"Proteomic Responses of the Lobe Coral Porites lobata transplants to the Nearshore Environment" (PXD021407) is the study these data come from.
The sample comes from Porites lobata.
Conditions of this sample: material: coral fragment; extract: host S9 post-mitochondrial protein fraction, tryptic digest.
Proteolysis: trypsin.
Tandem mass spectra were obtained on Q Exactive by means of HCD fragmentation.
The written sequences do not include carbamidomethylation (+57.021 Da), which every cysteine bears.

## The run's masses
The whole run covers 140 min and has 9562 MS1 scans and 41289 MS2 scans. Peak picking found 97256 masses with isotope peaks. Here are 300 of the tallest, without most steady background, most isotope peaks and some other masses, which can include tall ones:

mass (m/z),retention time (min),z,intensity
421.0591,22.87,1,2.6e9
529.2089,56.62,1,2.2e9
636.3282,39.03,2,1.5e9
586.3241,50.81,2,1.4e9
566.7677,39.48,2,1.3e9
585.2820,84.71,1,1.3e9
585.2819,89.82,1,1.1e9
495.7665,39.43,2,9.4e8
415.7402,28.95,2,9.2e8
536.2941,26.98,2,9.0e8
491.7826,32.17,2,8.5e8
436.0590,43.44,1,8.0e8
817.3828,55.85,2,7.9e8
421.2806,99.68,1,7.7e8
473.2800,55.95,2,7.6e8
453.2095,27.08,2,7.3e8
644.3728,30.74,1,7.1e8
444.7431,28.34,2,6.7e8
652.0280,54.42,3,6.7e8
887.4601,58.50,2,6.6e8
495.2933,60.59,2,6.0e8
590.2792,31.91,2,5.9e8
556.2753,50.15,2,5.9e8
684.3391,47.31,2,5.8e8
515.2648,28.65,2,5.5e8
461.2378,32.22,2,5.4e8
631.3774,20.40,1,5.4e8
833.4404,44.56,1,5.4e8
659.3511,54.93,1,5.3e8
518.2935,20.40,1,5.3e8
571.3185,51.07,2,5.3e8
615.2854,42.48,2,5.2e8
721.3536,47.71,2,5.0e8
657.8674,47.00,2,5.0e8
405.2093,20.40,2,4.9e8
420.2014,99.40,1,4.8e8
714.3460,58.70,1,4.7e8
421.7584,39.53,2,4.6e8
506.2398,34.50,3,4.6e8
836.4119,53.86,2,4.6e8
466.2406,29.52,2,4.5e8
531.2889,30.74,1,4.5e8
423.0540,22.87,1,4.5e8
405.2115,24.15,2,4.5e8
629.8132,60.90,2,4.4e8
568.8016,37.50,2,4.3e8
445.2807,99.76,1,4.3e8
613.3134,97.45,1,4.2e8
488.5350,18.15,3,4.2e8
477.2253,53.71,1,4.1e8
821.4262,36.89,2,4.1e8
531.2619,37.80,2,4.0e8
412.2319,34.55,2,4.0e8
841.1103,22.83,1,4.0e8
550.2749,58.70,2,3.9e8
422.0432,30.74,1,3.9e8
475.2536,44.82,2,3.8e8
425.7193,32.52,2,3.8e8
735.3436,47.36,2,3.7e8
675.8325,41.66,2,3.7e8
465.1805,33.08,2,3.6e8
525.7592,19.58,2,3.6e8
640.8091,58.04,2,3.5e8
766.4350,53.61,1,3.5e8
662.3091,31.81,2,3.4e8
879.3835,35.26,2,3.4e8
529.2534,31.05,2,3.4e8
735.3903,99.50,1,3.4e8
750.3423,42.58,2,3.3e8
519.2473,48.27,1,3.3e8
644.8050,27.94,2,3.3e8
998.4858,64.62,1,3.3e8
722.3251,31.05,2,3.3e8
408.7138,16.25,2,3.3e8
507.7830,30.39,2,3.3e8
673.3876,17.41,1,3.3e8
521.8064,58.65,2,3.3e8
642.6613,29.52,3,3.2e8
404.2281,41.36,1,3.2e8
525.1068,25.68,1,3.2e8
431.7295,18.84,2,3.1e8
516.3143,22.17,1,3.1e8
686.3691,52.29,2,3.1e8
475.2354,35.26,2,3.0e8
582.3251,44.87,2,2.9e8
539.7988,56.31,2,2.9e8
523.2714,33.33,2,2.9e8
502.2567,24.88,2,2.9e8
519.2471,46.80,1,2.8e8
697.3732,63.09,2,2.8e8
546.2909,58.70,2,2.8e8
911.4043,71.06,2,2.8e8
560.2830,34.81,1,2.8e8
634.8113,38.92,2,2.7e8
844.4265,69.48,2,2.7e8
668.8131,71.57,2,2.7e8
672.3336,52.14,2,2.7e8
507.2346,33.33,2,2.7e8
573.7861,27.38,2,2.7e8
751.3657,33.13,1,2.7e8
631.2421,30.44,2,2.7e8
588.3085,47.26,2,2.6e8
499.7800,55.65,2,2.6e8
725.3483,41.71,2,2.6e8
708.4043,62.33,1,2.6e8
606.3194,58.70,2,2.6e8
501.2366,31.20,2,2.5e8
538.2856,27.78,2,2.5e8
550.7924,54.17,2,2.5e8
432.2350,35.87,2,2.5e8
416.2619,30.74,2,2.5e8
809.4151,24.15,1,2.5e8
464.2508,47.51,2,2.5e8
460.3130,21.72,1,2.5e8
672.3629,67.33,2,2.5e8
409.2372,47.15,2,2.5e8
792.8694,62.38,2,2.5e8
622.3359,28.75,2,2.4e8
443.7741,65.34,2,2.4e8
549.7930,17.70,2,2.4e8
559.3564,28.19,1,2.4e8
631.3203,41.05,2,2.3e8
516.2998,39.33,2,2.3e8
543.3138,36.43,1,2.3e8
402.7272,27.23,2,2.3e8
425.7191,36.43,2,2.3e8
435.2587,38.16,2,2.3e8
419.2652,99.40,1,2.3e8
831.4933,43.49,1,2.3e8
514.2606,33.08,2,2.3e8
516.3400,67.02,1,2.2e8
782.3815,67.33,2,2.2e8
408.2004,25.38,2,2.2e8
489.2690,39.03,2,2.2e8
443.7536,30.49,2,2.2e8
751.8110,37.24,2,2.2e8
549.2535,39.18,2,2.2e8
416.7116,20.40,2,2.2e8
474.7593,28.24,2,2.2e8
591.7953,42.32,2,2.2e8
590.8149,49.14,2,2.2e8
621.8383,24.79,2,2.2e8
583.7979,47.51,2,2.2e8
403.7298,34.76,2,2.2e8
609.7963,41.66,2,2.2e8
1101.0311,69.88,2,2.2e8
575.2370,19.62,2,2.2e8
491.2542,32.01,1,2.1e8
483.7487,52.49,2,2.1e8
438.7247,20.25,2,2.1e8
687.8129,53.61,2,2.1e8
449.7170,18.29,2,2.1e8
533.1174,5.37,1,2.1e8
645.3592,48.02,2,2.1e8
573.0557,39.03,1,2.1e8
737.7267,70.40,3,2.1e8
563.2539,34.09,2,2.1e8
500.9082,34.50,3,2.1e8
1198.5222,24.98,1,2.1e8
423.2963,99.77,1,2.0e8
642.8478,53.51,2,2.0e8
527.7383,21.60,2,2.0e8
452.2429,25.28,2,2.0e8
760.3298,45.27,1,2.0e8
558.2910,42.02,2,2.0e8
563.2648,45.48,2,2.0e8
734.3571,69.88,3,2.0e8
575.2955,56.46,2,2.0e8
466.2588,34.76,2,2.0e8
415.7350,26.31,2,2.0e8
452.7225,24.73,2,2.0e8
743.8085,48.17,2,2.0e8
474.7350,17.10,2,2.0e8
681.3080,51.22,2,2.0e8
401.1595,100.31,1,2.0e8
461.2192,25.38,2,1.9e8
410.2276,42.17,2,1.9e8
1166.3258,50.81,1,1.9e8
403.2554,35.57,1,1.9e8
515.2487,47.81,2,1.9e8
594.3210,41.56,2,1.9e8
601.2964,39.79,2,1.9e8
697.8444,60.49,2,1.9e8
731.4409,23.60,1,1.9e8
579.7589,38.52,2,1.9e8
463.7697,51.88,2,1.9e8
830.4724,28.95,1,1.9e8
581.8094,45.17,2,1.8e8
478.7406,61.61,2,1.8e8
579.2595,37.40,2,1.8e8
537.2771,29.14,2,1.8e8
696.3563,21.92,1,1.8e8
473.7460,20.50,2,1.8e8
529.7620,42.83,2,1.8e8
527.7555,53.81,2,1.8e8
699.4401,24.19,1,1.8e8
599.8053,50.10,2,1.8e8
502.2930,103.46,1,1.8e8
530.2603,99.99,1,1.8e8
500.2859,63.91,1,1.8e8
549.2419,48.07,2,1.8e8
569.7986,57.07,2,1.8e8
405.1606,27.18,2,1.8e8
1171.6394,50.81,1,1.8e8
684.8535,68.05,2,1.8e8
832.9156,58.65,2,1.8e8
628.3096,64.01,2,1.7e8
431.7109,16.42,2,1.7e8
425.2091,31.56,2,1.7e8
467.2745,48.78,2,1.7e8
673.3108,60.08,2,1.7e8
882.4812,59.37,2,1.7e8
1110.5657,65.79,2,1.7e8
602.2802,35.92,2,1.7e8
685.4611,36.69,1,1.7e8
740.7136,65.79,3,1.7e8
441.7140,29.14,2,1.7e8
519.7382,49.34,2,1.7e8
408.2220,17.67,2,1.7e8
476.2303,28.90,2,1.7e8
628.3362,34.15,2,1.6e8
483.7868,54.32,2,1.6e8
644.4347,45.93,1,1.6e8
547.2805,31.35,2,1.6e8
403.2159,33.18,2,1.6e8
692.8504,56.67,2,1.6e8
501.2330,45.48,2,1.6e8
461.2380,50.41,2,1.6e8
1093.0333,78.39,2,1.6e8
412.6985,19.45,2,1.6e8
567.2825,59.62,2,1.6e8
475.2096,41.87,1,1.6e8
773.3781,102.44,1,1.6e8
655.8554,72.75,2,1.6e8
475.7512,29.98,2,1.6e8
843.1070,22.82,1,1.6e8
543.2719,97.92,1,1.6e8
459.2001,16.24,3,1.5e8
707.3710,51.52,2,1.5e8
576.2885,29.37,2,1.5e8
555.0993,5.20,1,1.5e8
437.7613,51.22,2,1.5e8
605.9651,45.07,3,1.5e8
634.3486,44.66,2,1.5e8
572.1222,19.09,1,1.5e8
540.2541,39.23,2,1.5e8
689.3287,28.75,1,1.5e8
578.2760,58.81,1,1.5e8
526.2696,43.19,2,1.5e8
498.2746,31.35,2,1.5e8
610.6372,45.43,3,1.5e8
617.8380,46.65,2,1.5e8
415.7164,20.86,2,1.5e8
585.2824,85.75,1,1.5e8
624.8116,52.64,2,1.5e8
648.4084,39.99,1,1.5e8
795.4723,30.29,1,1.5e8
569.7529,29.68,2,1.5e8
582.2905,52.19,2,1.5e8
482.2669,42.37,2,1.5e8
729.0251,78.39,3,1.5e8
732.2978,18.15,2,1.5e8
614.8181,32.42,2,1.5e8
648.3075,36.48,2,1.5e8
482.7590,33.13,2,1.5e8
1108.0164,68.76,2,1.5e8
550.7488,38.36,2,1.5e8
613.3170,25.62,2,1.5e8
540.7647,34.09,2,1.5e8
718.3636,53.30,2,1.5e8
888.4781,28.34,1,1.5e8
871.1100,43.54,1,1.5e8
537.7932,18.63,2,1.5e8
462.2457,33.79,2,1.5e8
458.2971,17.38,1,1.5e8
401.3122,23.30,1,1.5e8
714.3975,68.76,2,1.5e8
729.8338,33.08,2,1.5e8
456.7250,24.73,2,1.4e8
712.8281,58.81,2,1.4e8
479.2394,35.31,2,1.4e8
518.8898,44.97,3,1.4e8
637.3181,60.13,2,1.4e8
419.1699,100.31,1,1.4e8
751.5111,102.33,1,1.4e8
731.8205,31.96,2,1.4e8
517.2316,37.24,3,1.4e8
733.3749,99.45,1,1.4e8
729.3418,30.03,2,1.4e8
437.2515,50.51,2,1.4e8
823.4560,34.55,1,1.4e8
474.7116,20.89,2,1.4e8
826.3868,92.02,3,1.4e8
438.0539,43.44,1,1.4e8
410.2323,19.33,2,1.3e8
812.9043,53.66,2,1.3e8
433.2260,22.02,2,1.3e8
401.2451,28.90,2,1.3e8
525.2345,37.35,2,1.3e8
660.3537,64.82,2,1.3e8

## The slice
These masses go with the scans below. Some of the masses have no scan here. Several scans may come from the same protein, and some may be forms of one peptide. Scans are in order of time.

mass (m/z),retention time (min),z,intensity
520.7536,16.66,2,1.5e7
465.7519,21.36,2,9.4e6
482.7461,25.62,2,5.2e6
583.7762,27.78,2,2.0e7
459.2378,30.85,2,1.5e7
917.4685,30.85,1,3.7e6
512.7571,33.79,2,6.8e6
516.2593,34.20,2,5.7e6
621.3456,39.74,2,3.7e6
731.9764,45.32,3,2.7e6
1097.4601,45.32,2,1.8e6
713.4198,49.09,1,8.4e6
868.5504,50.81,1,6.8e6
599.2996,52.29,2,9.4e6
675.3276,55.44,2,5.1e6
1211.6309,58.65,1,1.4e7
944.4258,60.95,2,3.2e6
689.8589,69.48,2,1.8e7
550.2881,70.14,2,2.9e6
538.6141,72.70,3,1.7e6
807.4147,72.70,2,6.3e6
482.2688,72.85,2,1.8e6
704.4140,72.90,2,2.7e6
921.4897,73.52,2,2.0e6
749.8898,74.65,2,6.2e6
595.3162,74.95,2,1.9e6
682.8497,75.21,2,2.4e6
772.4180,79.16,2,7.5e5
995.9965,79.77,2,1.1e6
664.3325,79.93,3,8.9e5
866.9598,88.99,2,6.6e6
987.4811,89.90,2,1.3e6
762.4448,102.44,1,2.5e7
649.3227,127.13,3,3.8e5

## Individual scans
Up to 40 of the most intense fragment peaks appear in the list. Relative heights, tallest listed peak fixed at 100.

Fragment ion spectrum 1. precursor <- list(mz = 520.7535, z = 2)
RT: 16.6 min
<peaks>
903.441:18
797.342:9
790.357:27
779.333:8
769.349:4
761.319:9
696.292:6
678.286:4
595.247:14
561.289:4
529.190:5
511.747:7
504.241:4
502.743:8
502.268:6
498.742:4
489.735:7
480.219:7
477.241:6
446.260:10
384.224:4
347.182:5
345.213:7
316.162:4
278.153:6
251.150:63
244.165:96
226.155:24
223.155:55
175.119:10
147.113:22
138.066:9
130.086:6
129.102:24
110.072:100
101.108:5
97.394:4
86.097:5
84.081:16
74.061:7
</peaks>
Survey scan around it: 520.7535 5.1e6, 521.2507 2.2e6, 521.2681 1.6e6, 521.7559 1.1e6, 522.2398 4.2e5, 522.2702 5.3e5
Proposed peptides:
1. HLNDDTTPK (0.99)
Ions assigned: y1 = 147.113, y2 = 244.165, y3 = 345.213, y4 = 446.260, y5 = 561.289, y7 = 790.357, y8 = 903.441, b2 = 251.150, b4 = 480.219, b5 = 595.247, b6 = 696.292, b7 = 797.342, y1-H2O = 129.102, y1-NH3 = 130.086, y2-H2O = 226.155, b3-H2O = 347.182, b6-H2O = 678.286, b7-H2O = 779.333, a2 = 223.155, a7 = 769.349, p-H2O²⁺ = 511.747, imm T = 74.061, imm K-NH3 = 84.081, imm L/I = 86.097, imm K = 101.108, imm H = 110.072

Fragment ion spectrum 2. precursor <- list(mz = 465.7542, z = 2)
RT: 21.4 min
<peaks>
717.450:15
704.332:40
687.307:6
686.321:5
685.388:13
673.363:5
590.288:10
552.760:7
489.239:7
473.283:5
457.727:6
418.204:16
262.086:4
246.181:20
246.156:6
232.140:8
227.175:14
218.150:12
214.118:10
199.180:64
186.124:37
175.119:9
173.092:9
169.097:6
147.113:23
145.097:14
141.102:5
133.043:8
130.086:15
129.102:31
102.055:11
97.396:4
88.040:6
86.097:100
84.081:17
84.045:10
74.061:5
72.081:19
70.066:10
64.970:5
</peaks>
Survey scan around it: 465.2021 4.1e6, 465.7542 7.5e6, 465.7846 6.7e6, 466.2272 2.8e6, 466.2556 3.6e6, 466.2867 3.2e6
Proposed peptides:
1. IINTAGEGR (0.95)
Ions assigned: y1 = 175.119, y2 = 232.140, y4 = 418.204, y5 = 489.239, y6 = 590.288, y7 = 704.332, b2 = 227.175, y7-H2O = 686.321, y7-NH3 = 687.307, a2 = 199.180, int TA-CO = 145.097, int TA = 173.092, imm T = 74.061, imm E-H2O = 84.045, imm L/I = 86.097, imm E = 102.055

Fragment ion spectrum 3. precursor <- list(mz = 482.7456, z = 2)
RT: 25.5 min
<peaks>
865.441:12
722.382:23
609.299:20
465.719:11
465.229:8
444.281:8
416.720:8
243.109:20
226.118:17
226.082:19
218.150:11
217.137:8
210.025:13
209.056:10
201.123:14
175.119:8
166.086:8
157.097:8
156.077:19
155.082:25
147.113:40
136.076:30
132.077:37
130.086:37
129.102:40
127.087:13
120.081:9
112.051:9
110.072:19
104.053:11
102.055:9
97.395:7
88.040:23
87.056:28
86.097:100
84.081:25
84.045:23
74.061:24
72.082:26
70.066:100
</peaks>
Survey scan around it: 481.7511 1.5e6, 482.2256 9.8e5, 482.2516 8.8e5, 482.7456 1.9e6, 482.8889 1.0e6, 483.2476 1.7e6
Proposed peptides:
1. NQLNNYAK (0.99)
Ions assigned: y1 = 147.113, y2 = 218.150, y5 = 609.299, y6 = 722.382, b2 = 243.109, y1-H2O = 129.102, y1-NH3 = 130.086, y2-NH3 = 201.123, b2-NH3 = 226.082, a1 = 87.056, imm Q-NH3 = 84.045, imm K-NH3 = 84.081, imm L/I = 86.097, imm Y = 136.076

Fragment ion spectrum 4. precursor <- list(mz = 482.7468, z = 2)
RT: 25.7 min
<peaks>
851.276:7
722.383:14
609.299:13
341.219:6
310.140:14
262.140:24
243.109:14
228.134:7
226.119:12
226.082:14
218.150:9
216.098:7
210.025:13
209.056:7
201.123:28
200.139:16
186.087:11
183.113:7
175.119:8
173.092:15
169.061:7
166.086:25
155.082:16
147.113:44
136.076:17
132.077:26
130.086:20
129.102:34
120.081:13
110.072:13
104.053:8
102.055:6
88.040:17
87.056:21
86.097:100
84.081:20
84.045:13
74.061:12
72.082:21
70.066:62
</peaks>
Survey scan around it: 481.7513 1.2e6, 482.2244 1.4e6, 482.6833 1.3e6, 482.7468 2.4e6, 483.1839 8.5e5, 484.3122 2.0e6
The same precursor as scan 3 and at about the same time. Shared peaks include that scan's b2, y1, y2, y5 and y6.
Proposed peptides:
1. NQLNNYAK (0.98)
Ions assigned: y1 = 147.113, y2 = 218.150, y5 = 609.299, y6 = 722.383, b2 = 243.109, y1-H2O = 129.102, y1-NH3 = 130.086, y2-H2O = 200.139, y2-NH3 = 201.123, b2-NH3 = 226.082, a1 = 87.056, imm Q-NH3 = 84.045, imm K-NH3 = 84.081, imm L/I = 86.097, imm Y = 136.076

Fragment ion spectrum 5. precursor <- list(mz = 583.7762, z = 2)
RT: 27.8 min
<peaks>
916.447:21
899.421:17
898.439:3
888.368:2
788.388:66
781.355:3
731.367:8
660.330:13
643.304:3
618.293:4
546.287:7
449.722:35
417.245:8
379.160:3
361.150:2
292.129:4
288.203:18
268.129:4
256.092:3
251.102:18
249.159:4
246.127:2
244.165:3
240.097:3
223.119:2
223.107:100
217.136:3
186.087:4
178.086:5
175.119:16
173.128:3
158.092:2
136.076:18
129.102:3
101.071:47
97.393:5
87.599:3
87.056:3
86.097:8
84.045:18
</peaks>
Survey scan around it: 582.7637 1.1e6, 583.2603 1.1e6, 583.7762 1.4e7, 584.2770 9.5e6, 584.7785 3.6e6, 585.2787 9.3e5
Proposed peptides:
1. SYQGANEEIR (0.99)
Ions assigned: y1 = 175.119, y2 = 288.203, y3 = 417.245, y4 = 546.287, y5 = 660.330, y6 = 731.367, y7 = 788.388, y8 = 916.447, b2 = 251.102, b3 = 379.160, y1-NH3 = 158.092, y5-NH3 = 643.304, y8-H2O = 898.439, y8-NH3 = 899.421, y8-H2O²⁺ = 449.722, b3-H2O = 361.150, a2 = 223.107, int QG = 186.087, int YQ = 292.129, imm E-H2O = 84.045, imm L/I = 86.097, imm N = 87.056, imm Q = 101.071, imm Y = 136.076

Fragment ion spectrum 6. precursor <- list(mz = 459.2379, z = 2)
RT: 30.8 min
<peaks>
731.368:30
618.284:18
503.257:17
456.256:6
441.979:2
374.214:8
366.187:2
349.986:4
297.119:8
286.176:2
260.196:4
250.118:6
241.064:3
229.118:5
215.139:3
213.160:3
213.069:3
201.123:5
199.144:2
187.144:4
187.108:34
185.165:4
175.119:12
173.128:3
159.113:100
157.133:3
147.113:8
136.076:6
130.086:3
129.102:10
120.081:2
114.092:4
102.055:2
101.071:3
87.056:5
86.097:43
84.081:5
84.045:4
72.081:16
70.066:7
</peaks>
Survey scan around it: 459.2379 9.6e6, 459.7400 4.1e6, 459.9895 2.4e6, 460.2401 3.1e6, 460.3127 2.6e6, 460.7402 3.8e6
Proposed peptides:
1. SVLDEAQR (0.99)
Ions assigned: y1 = 175.119, y3 = 374.214, y4 = 503.257, y5 = 618.284, y6 = 731.368, y6²⁺ = 366.187, b2 = 187.108, a2 = 159.113, int VL-CO = 185.165, int LD-CO = 201.123, int VL = 213.160, int LD = 229.118, imm V = 72.081, imm E-H2O = 84.045, imm L/I = 86.097, imm Q = 101.071, imm E = 102.055

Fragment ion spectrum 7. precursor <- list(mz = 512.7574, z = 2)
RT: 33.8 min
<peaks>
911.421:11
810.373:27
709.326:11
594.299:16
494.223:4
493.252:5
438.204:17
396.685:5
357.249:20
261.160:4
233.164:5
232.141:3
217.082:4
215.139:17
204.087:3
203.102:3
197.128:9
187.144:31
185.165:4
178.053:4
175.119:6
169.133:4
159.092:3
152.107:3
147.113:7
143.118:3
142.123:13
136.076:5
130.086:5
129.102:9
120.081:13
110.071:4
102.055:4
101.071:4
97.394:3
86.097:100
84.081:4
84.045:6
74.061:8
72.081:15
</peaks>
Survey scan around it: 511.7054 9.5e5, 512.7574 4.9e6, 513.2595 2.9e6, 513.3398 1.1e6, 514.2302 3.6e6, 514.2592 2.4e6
Proposed peptides:
1. ITTDTNFGR (0.99)
Ions assigned: y1 = 175.119, y2 = 232.141, y4 = 493.252, y5 = 594.299, y6 = 709.326, y7 = 810.373, y8 = 911.421, b2 = 215.139, y7-H2O²⁺ = 396.685, b2-H2O = 197.128, a2 = 187.144, int TT = 203.102, int TD = 217.082, imm T = 74.061, imm L/I = 86.097, imm F = 120.081

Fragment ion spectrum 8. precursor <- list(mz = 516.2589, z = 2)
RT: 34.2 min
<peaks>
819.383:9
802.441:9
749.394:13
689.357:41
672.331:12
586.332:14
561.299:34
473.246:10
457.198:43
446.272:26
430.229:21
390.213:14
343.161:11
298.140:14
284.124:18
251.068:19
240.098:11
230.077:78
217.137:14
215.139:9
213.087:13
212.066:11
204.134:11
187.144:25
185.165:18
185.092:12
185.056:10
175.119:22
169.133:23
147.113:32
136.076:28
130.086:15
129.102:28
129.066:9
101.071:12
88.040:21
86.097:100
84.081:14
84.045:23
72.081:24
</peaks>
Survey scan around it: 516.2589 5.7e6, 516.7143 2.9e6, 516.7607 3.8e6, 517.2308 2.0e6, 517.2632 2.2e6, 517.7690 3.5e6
Proposed peptides:
1. DNIQDGLTR (0.90)
Ions assigned: y1 = 175.119, y4 = 446.272, y5 = 561.299, y6 = 689.357, y7 = 802.441, b2 = 230.077, b3 = 343.161, y6-NH3 = 672.331, b2-H2O = 212.066, a1 = 88.040, int LT-CO = 187.144, int LT = 215.139, imm Q-NH3 = 84.045, imm L/I = 86.097, imm Q = 101.071

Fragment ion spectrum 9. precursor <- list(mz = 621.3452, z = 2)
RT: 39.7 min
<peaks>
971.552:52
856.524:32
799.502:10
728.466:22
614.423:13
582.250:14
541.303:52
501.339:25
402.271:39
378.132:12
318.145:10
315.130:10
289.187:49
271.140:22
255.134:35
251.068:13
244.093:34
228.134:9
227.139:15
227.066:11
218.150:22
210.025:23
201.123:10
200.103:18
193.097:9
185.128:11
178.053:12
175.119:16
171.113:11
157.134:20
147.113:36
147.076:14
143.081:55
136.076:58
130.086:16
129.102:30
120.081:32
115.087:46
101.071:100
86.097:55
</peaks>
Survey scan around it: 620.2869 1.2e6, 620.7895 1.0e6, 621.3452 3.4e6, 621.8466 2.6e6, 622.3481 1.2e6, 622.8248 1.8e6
Proposed peptides:
1. AAQDGANIVIAAK (0.99)
Ions assigned: y1 = 147.113, y2 = 218.150, y3 = 289.187, y4 = 402.271, y5 = 501.339, y6 = 614.423, y7 = 728.466, y8 = 799.502, y9 = 856.524, y10 = 971.552, b2 = 143.081, b3 = 271.140, y1-H2O = 129.102, y1-NH3 = 130.086, y2-NH3 = 201.123, y11-H2O²⁺ = 541.303, a2 = 115.087, int IA-CO = 157.134, int IA = 185.128, int AQ = 200.103, int NI = 228.134, int QD = 244.093, int AQD = 315.130, imm L/I = 86.097, imm Q = 101.071

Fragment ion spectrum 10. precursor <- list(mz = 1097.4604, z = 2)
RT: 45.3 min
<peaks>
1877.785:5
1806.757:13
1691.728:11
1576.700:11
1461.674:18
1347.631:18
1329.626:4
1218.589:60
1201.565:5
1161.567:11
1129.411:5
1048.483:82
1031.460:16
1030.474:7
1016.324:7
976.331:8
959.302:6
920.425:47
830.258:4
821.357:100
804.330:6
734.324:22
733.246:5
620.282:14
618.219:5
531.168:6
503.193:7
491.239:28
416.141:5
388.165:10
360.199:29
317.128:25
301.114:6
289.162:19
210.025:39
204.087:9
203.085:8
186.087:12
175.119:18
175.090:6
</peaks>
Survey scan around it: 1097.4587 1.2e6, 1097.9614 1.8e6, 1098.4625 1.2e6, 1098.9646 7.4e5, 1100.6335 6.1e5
Proposed peptides:
1. MANADDDNEGIQVSNEMANR (0.99)
Ions assigned: y1 = 175.119, y2 = 289.162, y3 = 360.199, y4 = 491.239, y5 = 620.282, y6 = 734.324, y7 = 821.357, y8 = 920.425, y9 = 1048.483, y10 = 1161.567, y11 = 1218.589, y12 = 1347.631, y13 = 1461.674, y14 = 1576.700, y15 = 1691.728, y16 = 1806.757, y17 = 1877.785, b2 = 203.085, b3 = 317.128, b4 = 388.165, b5 = 503.193, b6 = 618.219, b7 = 733.246, b9 = 976.331, y7-NH3 = 804.330, y9-H2O = 1030.474, y9-NH3 = 1031.460, y11-NH3 = 1201.565, y12-H2O = 1329.626, b8-NH3 = 830.258, b9-NH3 = 959.302, b10-NH3 = 1016.324, b11-NH3 = 1129.411, a2 = 175.090, int AN = 186.087, int NAD = 301.114, int NADD = 416.141

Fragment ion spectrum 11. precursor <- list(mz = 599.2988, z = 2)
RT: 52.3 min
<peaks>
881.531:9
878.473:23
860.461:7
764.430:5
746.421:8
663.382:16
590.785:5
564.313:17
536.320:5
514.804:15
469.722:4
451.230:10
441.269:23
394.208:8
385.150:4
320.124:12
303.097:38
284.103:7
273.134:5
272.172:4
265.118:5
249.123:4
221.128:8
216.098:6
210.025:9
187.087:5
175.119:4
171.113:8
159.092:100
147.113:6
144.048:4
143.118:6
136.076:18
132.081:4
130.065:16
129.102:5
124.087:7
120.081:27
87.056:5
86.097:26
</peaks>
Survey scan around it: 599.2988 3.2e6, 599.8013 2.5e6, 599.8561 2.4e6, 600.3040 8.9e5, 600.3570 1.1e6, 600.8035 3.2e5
Proposed peptides: unidentified

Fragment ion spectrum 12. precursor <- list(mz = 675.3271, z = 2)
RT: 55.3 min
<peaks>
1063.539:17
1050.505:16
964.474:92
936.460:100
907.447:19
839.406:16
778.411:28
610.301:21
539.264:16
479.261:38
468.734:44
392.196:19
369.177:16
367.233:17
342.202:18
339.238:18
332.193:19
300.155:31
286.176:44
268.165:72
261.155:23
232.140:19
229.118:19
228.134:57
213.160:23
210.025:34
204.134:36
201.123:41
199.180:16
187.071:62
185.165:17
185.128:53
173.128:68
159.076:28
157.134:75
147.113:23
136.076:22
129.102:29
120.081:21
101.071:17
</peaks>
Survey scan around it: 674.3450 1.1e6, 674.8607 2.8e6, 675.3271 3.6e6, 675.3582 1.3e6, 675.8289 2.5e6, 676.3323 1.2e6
Proposed peptides:
1. GELNPTQAFMGGK (0.99)
Ions assigned: y1 = 147.113, y2 = 204.134, y3 = 261.155, y4 = 392.196, y5 = 539.264, y6 = 610.301, y8 = 839.406, y9 = 936.460, y9²⁺ = 468.734, y10 = 1050.505, b2 = 187.071, b3 = 300.155, y1-H2O = 129.102, a2 = 159.076, imm Q = 101.071, imm F = 120.081

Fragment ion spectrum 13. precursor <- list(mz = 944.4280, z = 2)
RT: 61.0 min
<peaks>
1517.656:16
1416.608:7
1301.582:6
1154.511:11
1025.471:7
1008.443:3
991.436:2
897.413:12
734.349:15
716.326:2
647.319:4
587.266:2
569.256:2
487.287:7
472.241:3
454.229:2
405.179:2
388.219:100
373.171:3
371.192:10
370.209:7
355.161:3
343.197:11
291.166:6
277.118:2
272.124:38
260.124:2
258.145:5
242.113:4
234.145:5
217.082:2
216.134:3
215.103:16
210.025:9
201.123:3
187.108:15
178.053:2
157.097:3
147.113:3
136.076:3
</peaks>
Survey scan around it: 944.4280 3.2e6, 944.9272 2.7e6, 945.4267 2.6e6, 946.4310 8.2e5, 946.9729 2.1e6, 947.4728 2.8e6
Proposed peptides:
1. DVGVTDFEQYSCVPGSK (0.99)
Ions assigned: y1 = 147.113, y2 = 234.145, y3 = 291.166, y4 = 388.219, y5 = 487.287, y6 = 647.319, y8 = 897.413, y9 = 1025.471, y11 = 1301.582, y12 = 1416.608, y13 = 1517.656, b2 = 215.103, b3 = 272.124, b4 = 371.192, b5 = 472.241, b6 = 587.266, b9 = 991.436, y2-H2O = 216.134, y4-H2O = 370.209, y9-NH3 = 1008.443, b5-H2O = 454.229, b6-H2O = 569.256, b7-H2O = 716.326, a2 = 187.108, a4 = 343.197, int VG = 157.097, int VT = 201.123, int TD = 217.082, int PGS = 242.113, int GVT = 258.145, int FE = 277.118, int GVTD = 373.171, int FEQ = 405.179, imm Y = 136.076

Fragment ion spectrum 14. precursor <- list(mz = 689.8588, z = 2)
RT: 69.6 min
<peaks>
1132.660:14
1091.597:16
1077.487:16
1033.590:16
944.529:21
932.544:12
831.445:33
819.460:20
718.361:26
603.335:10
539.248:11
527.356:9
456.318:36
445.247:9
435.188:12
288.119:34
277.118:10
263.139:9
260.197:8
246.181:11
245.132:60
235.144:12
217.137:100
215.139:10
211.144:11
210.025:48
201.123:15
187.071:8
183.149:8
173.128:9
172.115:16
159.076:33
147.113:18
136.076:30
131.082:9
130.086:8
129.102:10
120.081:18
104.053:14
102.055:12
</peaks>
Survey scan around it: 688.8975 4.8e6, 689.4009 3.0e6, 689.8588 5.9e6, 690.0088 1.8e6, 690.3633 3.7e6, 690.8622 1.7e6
Proposed peptides:
1. TGEFLIDEDVLK (0.99)
Ions assigned: y1 = 147.113, y2 = 260.197, y5 = 603.335, y6 = 718.361, y7 = 831.445, y8 = 944.529, y9 = 1091.597, b2 = 159.076, b3 = 288.119, b4 = 435.188, y1-H2O = 129.102, y1-NH3 = 130.086, a2 = 131.082, imm E = 102.055, imm F = 120.081
Probably co-isolated: MIVTLEYAPIVK (2+, m/z 688.90): b2 = 245.132, y2 = 246.181, b4 = 445.247, y4 = 456.318, y5 = 527.356, y7 = 819.460, y8 = 932.544, y9 = 1033.590, y10 = 1132.660

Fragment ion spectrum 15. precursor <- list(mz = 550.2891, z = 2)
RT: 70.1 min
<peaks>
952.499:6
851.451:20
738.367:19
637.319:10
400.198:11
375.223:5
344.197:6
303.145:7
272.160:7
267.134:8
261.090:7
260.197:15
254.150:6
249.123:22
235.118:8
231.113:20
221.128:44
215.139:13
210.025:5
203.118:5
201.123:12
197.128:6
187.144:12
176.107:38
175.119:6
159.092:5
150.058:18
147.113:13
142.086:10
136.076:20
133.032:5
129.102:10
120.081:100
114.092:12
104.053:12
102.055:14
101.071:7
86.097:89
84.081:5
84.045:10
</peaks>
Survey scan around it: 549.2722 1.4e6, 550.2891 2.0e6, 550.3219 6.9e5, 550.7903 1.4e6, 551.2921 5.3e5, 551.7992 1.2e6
Proposed peptides:
1. FTLTFDDLK (0.99)
Ions assigned: y1 = 147.113, y2 = 260.197, y3 = 375.223, y5 = 637.319, y6 = 738.367, y7 = 851.451, y8 = 952.499, b2 = 249.123, y1-H2O = 129.102, b2-H2O = 231.113, b3-H2O = 344.197, a2 = 221.128, int TL-CO = 187.144, int TL-H2O = 197.128, int TL = 215.139, imm K-NH3 = 84.081, imm L/I = 86.097, imm F = 120.081

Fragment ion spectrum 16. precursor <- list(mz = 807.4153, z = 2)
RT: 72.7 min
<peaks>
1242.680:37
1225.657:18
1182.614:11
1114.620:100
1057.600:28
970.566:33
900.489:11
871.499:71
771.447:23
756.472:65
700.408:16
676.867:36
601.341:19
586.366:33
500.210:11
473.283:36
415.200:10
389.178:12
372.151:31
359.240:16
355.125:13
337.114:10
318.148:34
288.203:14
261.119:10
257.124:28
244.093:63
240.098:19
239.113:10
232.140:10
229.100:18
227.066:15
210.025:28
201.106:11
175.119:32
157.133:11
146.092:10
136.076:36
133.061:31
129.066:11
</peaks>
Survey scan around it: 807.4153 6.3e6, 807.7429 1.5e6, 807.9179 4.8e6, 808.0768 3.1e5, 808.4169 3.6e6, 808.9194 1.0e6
Proposed peptides:
1. DQQQGSVDGLLNALR (0.99)
Ions assigned: y1 = 175.119, y2 = 288.203, y3 = 359.240, y4 = 473.283, y5 = 586.366, y7 = 756.472, y8 = 871.499, y9 = 970.566, y10 = 1057.600, y11 = 1114.620, y12 = 1242.680, b2 = 244.093, b3 = 372.151, b4 = 500.210, y12-NH3 = 1225.657, y13-H2O²⁺ = 676.867, b2-NH3 = 227.066, b3-NH3 = 355.125, int QQ = 257.124

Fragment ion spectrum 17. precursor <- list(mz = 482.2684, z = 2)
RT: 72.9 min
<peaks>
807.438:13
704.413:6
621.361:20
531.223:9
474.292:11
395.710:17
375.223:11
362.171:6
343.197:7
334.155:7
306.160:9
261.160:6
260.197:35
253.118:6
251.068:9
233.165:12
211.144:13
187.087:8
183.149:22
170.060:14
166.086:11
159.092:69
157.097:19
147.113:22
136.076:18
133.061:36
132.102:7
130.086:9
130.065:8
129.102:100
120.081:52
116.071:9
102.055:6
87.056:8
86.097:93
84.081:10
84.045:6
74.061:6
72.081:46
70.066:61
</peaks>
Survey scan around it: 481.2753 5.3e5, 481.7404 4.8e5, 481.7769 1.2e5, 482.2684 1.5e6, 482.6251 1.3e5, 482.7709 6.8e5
Proposed peptides:
1. GVWFVDLK (0.99)
Ions assigned: y1 = 147.113, y2 = 260.197, y3 = 375.223, y4 = 474.292, y5 = 621.361, y6 = 807.438, b2 = 157.097, y1-NH3 = 130.086, y6-NH3²⁺ = 395.710, a2 = 129.102, int WF-CO = 306.160, int WF = 334.155, int FVD = 362.171, imm V = 72.081, imm K-NH3 = 84.081, imm L/I = 86.097, imm F = 120.081, imm W = 159.092

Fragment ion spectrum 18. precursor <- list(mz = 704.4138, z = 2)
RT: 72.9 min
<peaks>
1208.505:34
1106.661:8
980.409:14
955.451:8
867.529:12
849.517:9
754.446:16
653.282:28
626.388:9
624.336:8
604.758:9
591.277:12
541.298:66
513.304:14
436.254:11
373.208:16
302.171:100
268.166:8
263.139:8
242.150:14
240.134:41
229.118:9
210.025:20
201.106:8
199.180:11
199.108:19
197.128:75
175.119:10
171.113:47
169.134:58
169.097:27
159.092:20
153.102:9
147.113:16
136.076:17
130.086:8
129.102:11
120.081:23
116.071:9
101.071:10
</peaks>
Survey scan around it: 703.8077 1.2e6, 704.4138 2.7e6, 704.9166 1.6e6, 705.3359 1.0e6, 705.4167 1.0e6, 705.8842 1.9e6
Proposed peptides: not identified

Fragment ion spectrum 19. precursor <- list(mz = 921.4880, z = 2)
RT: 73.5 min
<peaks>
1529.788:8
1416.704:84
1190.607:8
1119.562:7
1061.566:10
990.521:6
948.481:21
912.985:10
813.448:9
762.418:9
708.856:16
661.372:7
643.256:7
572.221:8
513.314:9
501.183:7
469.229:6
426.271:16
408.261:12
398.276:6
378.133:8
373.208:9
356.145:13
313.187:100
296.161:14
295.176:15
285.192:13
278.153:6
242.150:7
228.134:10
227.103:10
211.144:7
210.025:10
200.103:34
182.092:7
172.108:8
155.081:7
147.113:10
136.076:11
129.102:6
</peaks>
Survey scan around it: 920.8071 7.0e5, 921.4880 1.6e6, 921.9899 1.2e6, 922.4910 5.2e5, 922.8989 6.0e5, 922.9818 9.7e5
Proposed peptides:
1. QALLPEEIGETGLNVMK (0.99)
Ions assigned: y1 = 147.113, y2 = 278.153, y6 = 661.372, y7 = 762.418, y9 = 948.481, y10 = 1061.566, y11 = 1190.607, y13 = 1416.704, y13²⁺ = 708.856, y14 = 1529.788, b2 = 200.103, b3 = 313.187, b4 = 426.271, y1-H2O = 129.102, b2-H2O = 182.092, b3-H2O = 295.176, b3-NH3 = 296.161, b4-H2O = 408.261, a2 = 172.108, a3 = 285.192, a4 = 398.276, int LP = 211.144, int PE = 227.103, int LN = 228.134, int PEE = 356.145, int LPEE = 469.229

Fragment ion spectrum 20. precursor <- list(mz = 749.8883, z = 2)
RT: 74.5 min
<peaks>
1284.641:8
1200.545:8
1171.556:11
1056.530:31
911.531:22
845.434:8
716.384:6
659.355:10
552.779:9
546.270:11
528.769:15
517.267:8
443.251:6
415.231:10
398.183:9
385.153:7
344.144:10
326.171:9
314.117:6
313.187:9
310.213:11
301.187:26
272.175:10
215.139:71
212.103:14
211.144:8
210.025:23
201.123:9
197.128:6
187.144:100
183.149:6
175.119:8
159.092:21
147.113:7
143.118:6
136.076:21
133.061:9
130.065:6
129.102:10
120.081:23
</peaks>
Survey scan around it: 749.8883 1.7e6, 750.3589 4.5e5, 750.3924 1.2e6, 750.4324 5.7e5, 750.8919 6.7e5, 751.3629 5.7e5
Proposed peptides:
1. TLLDPNWIMNPGK (0.99)
Ions assigned: y1 = 147.113, y3 = 301.187, y4 = 415.231, y5 = 546.270, y6 = 659.355, y7 = 845.434, y9 = 1056.530, y9²⁺ = 528.769, y10 = 1171.556, y11 = 1284.641, b2 = 215.139, b4 = 443.251, y1-H2O = 129.102, b2-H2O = 197.128, b3-H2O = 310.213, a2 = 187.144, int PN = 212.103, int LDP = 326.171, int PNW = 398.183, imm W = 159.092

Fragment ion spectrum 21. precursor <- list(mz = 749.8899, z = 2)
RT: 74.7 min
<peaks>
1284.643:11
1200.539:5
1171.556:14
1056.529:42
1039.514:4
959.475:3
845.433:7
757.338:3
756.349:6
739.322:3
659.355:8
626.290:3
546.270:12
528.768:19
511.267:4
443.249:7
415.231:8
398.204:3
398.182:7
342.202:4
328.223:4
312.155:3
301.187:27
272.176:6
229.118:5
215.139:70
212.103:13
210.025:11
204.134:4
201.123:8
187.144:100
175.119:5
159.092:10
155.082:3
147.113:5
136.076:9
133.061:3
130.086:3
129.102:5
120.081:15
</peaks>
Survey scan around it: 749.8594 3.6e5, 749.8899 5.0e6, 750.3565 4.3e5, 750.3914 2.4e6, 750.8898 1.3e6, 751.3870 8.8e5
The same precursor as scan 20 and at about the same time. The peaks in common include scan 20's y4, y5, y6, y7, y9, y9²⁺, y10 and y11.
Proposed peptides:
1. TLLDPNWIMNPGK (0.99)
Ions assigned: y1 = 147.113, y2 = 204.134, y3 = 301.187, y4 = 415.231, y5 = 546.270, y6 = 659.355, y7 = 845.433, y8 = 959.475, y9 = 1056.529, y9²⁺ = 528.768, y10 = 1171.556, y11 = 1284.643, b2 = 215.139, b3 = 328.223, b4 = 443.249, y1-H2O = 129.102, y1-NH3 = 130.086, y4-NH3 = 398.204, a2 = 187.144, int PG = 155.082, int LD-CO = 201.123, int PN = 212.103, int LD = 229.118, int LLD = 342.202, int PNW = 398.182, int PNWI = 511.267, int PNWIMN = 756.349, imm W = 159.092

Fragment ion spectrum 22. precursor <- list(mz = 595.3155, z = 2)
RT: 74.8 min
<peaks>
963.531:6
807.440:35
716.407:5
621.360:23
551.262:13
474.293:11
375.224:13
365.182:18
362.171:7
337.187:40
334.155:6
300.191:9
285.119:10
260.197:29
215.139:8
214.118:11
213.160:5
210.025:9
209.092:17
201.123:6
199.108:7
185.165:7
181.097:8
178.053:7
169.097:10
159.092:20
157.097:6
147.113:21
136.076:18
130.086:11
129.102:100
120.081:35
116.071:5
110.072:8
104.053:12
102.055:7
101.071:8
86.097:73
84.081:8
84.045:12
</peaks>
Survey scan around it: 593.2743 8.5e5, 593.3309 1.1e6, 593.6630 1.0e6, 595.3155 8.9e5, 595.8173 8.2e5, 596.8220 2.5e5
Relative to scan 17, the neutral mass is about 226.09 Da heavier. The peaks in common include scan 17's y1, y2, y3, y4, y5 and y6.
Proposed peptides:
1. EPGVWFVDLK (0.99)
Ions assigned: y1 = 147.113, y2 = 260.197, y3 = 375.224, y4 = 474.293, y5 = 621.360, y6 = 807.440, y8 = 963.531, y1-H2O = 129.102, y1-NH3 = 130.086, b2-H2O = 209.092, b4-H2O = 365.182, b5-H2O = 551.262, a1 = 102.055, a2 = 199.108, int GV = 157.097, int WF = 334.155, int FVD = 362.171, imm E-H2O = 84.045, imm K-NH3 = 84.081, imm L/I = 86.097, imm F = 120.081, imm W = 159.092

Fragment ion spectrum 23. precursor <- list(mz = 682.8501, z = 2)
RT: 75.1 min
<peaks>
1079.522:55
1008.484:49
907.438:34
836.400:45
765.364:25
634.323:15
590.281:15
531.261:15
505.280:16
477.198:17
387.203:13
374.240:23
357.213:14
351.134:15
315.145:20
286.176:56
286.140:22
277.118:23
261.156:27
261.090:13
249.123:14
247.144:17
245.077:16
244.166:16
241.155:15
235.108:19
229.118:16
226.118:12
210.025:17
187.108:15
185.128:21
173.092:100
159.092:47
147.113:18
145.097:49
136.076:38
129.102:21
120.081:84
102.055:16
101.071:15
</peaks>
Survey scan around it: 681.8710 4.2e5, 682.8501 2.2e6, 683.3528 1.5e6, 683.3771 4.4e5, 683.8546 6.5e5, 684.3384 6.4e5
Proposed peptides:
1. TAIATAAMEMLGGK (0.99)
Ions assigned: y1 = 147.113, y3 = 261.156, y4 = 374.240, y5 = 505.280, y6 = 634.323, y7 = 765.364, y8 = 836.400, y9 = 907.438, y10 = 1008.484, y11 = 1079.522, b2 = 173.092, b3 = 286.176, b4 = 357.213, y1-H2O = 129.102, y2-NH3 = 187.108, y11-H2O²⁺ = 531.261, a2 = 145.097, int AI = 185.128, int ME = 261.090, imm E = 102.055

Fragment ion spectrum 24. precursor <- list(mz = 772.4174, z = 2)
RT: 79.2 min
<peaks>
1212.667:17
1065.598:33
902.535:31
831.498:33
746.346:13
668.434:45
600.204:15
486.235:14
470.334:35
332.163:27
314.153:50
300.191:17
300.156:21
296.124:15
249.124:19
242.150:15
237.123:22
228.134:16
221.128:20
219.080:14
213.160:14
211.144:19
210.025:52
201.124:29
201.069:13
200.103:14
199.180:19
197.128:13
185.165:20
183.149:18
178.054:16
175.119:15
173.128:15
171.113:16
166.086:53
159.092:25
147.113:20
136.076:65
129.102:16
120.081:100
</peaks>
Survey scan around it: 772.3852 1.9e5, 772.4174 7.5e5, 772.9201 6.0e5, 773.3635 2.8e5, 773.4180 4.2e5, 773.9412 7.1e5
Proposed peptides:
1. MSLFYAYPTPILK (0.99)
Ions assigned: y1 = 147.113, y4 = 470.334, y6 = 668.434, y7 = 831.498, y8 = 902.535, y9 = 1065.598, y10 = 1212.667, b2 = 219.080, b3 = 332.163, y1-H2O = 129.102, b2-H2O = 201.069, b3-H2O = 314.153, int SL-CO = 173.128, int PI-CO = 183.149, int SL = 201.124, int PI = 211.144, imm F = 120.081, imm Y = 136.076

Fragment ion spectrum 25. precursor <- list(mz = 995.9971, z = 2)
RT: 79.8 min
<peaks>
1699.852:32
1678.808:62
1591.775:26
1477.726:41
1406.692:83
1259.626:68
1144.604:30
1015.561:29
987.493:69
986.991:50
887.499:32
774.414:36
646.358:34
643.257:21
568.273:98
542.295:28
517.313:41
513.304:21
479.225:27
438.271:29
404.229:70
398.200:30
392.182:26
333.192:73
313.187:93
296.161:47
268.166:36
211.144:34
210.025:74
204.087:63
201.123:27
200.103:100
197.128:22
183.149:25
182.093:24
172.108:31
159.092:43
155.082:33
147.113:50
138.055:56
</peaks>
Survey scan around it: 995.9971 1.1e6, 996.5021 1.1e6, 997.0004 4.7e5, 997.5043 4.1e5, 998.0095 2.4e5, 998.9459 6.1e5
Proposed peptides:
1. QAISNAFDEQLQELAWK (0.99)
Ions assigned: y1 = 147.113, y2 = 333.192, y3 = 404.229, y4 = 517.313, y5 = 646.358, y6 = 774.414, y7 = 887.499, y8 = 1015.561, y9 = 1144.604, y10 = 1259.626, y11 = 1406.692, y12 = 1477.726, y13 = 1591.775, y14 = 1678.808, b2 = 200.103, b3 = 313.187, b2-H2O = 182.093, b3-NH3 = 296.161, b6-NH3 = 568.273, a2 = 172.108, p-H2O²⁺ = 986.991, p-NH3²⁺ = 987.493, int IS = 201.123, imm W = 159.092

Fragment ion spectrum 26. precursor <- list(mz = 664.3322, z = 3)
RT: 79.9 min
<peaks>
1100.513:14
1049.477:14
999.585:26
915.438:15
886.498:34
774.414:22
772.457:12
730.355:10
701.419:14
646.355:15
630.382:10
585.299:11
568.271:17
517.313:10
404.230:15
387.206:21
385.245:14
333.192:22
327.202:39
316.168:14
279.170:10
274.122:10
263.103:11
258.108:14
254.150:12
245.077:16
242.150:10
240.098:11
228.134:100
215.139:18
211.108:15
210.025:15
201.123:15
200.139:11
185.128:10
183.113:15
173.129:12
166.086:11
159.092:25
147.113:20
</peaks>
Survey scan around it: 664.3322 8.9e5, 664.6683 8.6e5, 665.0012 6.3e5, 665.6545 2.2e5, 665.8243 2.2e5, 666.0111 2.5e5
Same neutral mass as scan 25, in a different charge state and at about the same time. Recurring here: scan 25's y1, y2, y3, y4, y5 and y6.
Proposed peptides:
1. QAISNAFDEQLQELAWK (0.90)
Ions assigned: y1 = 147.113, y2 = 333.192, y3 = 404.230, y4 = 517.313, y5 = 646.355, y6 = 774.414, b6 = 585.299, y2-NH3 = 316.168, y3-NH3 = 387.206, b6-NH3 = 568.271, imm W = 159.092

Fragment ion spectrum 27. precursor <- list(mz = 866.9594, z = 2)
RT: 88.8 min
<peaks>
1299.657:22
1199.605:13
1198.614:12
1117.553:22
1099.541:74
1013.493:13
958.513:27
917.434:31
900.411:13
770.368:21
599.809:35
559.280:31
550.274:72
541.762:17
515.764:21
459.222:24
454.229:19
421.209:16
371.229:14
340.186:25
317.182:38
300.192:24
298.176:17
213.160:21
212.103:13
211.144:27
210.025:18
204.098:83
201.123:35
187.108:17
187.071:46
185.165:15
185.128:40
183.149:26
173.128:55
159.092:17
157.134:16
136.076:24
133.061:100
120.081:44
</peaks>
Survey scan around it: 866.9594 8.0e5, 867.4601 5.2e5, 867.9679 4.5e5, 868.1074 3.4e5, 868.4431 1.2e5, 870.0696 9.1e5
Proposed peptides:
1. SIPIENTTNFLSVLAN (0.90)
Ions assigned: y1 = 133.061, y2 = 204.098, y3 = 317.182, b2 = 201.123, b3 = 298.176, b10 = 1117.553, y2-NH3 = 187.071, b10-H2O = 1099.541, b12-H2O = 1299.657, a2 = 173.128, int LA-CO = 157.134, int IP-CO = 183.149, int LA = 185.128, int VL-CO = 185.165, int SV = 187.108, int IP = 211.144, int VL = 213.160, int LSV = 300.192, int PIE = 340.186, int SVLA = 371.229, int PIEN = 454.229, imm F = 120.081

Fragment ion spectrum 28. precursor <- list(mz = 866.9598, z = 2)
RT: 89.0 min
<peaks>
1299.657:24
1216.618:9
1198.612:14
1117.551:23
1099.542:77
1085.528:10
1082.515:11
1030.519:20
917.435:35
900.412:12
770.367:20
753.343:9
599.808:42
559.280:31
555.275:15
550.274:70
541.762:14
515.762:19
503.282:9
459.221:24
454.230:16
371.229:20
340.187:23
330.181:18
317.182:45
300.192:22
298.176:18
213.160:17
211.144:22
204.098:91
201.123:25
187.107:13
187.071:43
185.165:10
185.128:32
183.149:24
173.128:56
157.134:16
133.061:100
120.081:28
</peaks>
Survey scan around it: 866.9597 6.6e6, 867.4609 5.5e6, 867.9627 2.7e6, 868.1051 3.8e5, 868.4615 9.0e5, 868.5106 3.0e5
The same precursor as scan 27 and at about the same time. Shared peaks include that scan's b2, b3, b10, y1, y2 and y3.
Proposed peptides:
1. SIPIENTTNFLSVLAN (0.90)
Ions assigned: y1 = 133.061, y2 = 204.098, y3 = 317.182, y5 = 503.282, b2 = 201.123, b3 = 298.176, b10 = 1117.551, y2-NH3 = 187.071, b10-H2O = 1099.542, b12-H2O = 1299.657, a2 = 173.128, int LA-CO = 157.134, int IP-CO = 183.149, int LA = 185.128, int VL-CO = 185.165, int SV = 187.107, int IP = 211.144, int VL = 213.160, int LSV = 300.192, int PIE = 340.187, int SVLA = 371.229, int PIEN = 454.230, int PIENT = 555.275, imm F = 120.081

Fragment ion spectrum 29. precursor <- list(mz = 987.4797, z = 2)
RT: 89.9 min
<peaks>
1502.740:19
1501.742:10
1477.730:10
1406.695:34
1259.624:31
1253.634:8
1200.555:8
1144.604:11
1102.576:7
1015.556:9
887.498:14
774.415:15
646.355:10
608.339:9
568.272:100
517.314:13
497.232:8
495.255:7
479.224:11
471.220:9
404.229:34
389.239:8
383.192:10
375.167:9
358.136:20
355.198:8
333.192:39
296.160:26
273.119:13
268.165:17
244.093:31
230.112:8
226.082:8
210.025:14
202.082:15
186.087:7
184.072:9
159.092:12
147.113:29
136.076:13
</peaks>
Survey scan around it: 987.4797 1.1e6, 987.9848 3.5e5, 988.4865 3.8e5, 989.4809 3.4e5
Against scan 26, this peptide measures about 17.03 Da lighter. Recurring here: that scan's y1, y2, y3, y4, y5 and y6. Moved by the same mass: that scan's b6 to 568.272.
Proposed peptides:
1. (pyro)-QAISNAFDEQLQELAWK (0.99)
Ions assigned: y1 = 147.113, y2 = 333.192, y3 = 404.229, y4 = 517.314, y5 = 646.355, y6 = 774.415, y7 = 887.498, y8 = 1015.556, y9 = 1144.604, y10 = 1259.624, y11 = 1406.695, y12 = 1477.730, b3 = 296.160, b4 = 383.192, b5 = 497.232, b6 = 568.272, b11 = 1200.555, b5-H2O = 479.224, a3 = 268.165, a4 = 355.198, int SN-H2O = 184.072, int NA = 186.087, int SN = 202.082, int SNA = 273.119, imm W = 159.092
Probably co-isolated: NENLGDDLNEVEQLLEK (2+, m/z 986.47): b2 = 244.093, b3 = 358.136, y3 = 389.239, b4 = 471.220, y13 = 1501.742

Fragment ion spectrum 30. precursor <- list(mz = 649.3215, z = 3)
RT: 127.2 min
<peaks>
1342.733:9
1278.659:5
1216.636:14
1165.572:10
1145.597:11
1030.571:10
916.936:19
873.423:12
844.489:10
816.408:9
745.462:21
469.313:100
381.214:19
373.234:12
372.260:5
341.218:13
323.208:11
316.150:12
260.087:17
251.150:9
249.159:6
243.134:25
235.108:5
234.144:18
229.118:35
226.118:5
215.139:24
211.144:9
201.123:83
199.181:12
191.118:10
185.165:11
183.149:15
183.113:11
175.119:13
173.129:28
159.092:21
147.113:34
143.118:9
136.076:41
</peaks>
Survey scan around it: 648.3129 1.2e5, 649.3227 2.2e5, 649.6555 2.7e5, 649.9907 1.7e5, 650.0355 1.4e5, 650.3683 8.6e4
Proposed peptides:
1. LSDASGHLELEDQGIFSK (0.90)
Ions assigned: y1 = 147.113, y2 = 234.144, y3 = 381.214, y10 = 1165.572, y11 = 1278.659, y16²⁺ = 873.423, y17²⁺ = 916.936, b2 = 201.123, b3 = 316.150, b2-H2O = 183.113, a2 = 173.129

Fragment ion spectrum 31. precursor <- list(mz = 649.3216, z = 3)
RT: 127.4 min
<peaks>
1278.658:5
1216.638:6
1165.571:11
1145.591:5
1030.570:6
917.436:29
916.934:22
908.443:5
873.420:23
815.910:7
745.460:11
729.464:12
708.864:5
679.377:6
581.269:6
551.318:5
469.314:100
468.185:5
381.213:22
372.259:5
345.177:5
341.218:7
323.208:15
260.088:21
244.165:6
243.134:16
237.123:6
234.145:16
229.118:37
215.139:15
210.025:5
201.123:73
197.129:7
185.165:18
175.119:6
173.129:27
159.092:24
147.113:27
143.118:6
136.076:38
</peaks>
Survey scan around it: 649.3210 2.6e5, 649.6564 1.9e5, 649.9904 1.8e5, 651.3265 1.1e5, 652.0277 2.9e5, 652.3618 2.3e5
The same precursor as scan 30 and at about the same time. The peaks in common include scan 30's b2, y1, y2, y3, y10, y11, y16²⁺ and y17²⁺.
Proposed peptides:
1. LSDASGHLELEDQGIFSK (0.99)
Ions assigned: y1 = 147.113, y2 = 234.145, y3 = 381.213, y5 = 551.318, y6 = 679.377, y10 = 1165.571, y11 = 1278.658, y15²⁺ = 815.910, y16²⁺ = 873.420, y17²⁺ = 916.934, b2 = 201.123, a2 = 173.129, y17²⁺ M+1 = 917.436

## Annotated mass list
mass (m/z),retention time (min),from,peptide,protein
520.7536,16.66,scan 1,HLNDDTTPK,CYRIA/CYRIB Rac1 binding domain-containing protein (A0ABN8NVF3)
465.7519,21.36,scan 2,IINTAGEGR,D-lactate dehydrogenase (cytochrome) (A0ABN8P236)
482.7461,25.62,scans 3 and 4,NQLNNYAK,D-lactate dehydrogenase (cytochrome) (A0ABN8P236)
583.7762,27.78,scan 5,SYQGANEEIR,CYRIA/CYRIB Rac1 binding domain-containing protein (A0ABN8NVF3)
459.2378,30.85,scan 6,SVLDEAQR,CYRIA/CYRIB Rac1 binding domain-containing protein (A0ABN8NVF3)
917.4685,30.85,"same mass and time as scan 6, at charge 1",SVLDEAQR,CYRIA/CYRIB Rac1 binding domain-containing protein (A0ABN8NVF3)
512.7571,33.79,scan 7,ITTDTNFGR,Enoyl-CoA hydratase (A0ABN8RCY0)
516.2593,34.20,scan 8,DNIQDGLTR,Enoyl-CoA hydratase (A0ABN8RCY0)
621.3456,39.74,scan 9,AAQDGANIVIAAK,Hydroxysteroid dehydrogenase-like protein 2 (A0ABN8MXM9)
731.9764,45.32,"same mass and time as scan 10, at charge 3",MANADDDNEGIQVSNEMANR,CYRIA/CYRIB Rac1 binding domain-containing protein (A0ABN8NVF3)
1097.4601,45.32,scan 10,MANADDDNEGIQVSNEMANR,CYRIA/CYRIB Rac1 binding domain-containing protein (A0ABN8NVF3)
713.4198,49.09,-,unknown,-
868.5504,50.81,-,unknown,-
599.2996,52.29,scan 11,unknown,-
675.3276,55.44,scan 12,GELNPTQAFMGGK,Hydroxysteroid dehydrogenase-like protein 2 (A0ABN8MXM9)
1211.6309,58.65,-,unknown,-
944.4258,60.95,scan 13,DVGVTDFEQYSCVPGSK,Hydroxysteroid dehydrogenase-like protein 2 (A0ABN8MXM9)
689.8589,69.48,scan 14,TGEFLIDEDVLK,Hydroxysteroid dehydrogenase-like protein 2 (A0ABN8MXM9)
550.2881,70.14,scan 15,FTLTFDDLK,CYRIA/CYRIB Rac1 binding domain-containing protein (A0ABN8NVF3)
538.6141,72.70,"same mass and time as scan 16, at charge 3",DQQQGSVDGLLNALR,CYRIA/CYRIB Rac1 binding domain-containing protein (A0ABN8NVF3)
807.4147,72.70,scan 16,DQQQGSVDGLLNALR,CYRIA/CYRIB Rac1 binding domain-containing protein (A0ABN8NVF3)
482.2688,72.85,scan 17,GVWFVDLK,Hydroxysteroid dehydrogenase-like protein 2 (A0ABN8MXM9)
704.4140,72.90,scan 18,unknown,-
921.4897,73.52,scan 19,QALLPEEIGETGLNVMK,D-lactate dehydrogenase (cytochrome) (A0ABN8P236)
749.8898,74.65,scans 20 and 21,TLLDPNWIMNPGK,D-lactate dehydrogenase (cytochrome) (A0ABN8P236)
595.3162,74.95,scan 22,EPGVWFVDLK,Hydroxysteroid dehydrogenase-like protein 2 (A0ABN8MXM9)
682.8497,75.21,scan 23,TAIATAAMEMLGGK,Hydroxysteroid dehydrogenase-like protein 2 (A0ABN8MXM9)
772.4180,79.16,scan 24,MSLFYAYPTPILK,CYRIA/CYRIB Rac1 binding domain-containing protein (A0ABN8NVF3)
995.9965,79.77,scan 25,QAISNAFDEQLQELAWK,CYRIA/CYRIB Rac1 binding domain-containing protein (A0ABN8NVF3)
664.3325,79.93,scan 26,QAISNAFDEQLQELAWK,CYRIA/CYRIB Rac1 binding domain-containing protein (A0ABN8NVF3)
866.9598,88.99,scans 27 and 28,SIPIENTTNFLSVLAN,CYRIA/CYRIB Rac1 binding domain-containing protein (A0ABN8NVF3)
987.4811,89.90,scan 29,(pyro)-QAISNAFDEQLQELAWK,CYRIA/CYRIB Rac1 binding domain-containing protein (A0ABN8NVF3)
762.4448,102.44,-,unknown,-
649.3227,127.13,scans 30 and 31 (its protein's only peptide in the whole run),LSDASGHLELEDQGIFSK,Uncharacterized protein (A0ABN8SEL2) (rests on one peptide)

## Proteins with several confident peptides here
- Scans 1, 5, 6, 10, 15, 16, 24, 25, 26, 27, 28 and 29: 9 peptides of CYRIA/CYRIB Rac1 binding domain-containing protein (PLOB_00027705, A0ABN8NVF3). These scans cover residues 44-51, 58-84, 141-149, 171-203, 218-233, 294-308 and 313-321 of its 328 residues.
- Scans 2, 3, 4, 19, 20 and 21: 4 peptides of D-lactate dehydrogenase (cytochrome) (PLOB_00034440, A0ABN8P236). These scans cover residues 159-166, 217-225, 468-484 and 488-500 of its 503 residues.
- Scans 7 and 8: 2 peptides of Enoyl-CoA hydratase (PLOB_00017481, A0ABN8RCY0). These scans cover residues 303-311 and 424-432 of its 797 residues.
- Scans 9, 12, 13, 14, 17, 22 and 23: 7 peptides of Hydroxysteroid dehydrogenase-like protein 2 (PLOB_00031077, A0ABN8MXM9). These scans cover residues 407-419, 577-590, 618-646, 714-723 and 756-768 of its 792 residues.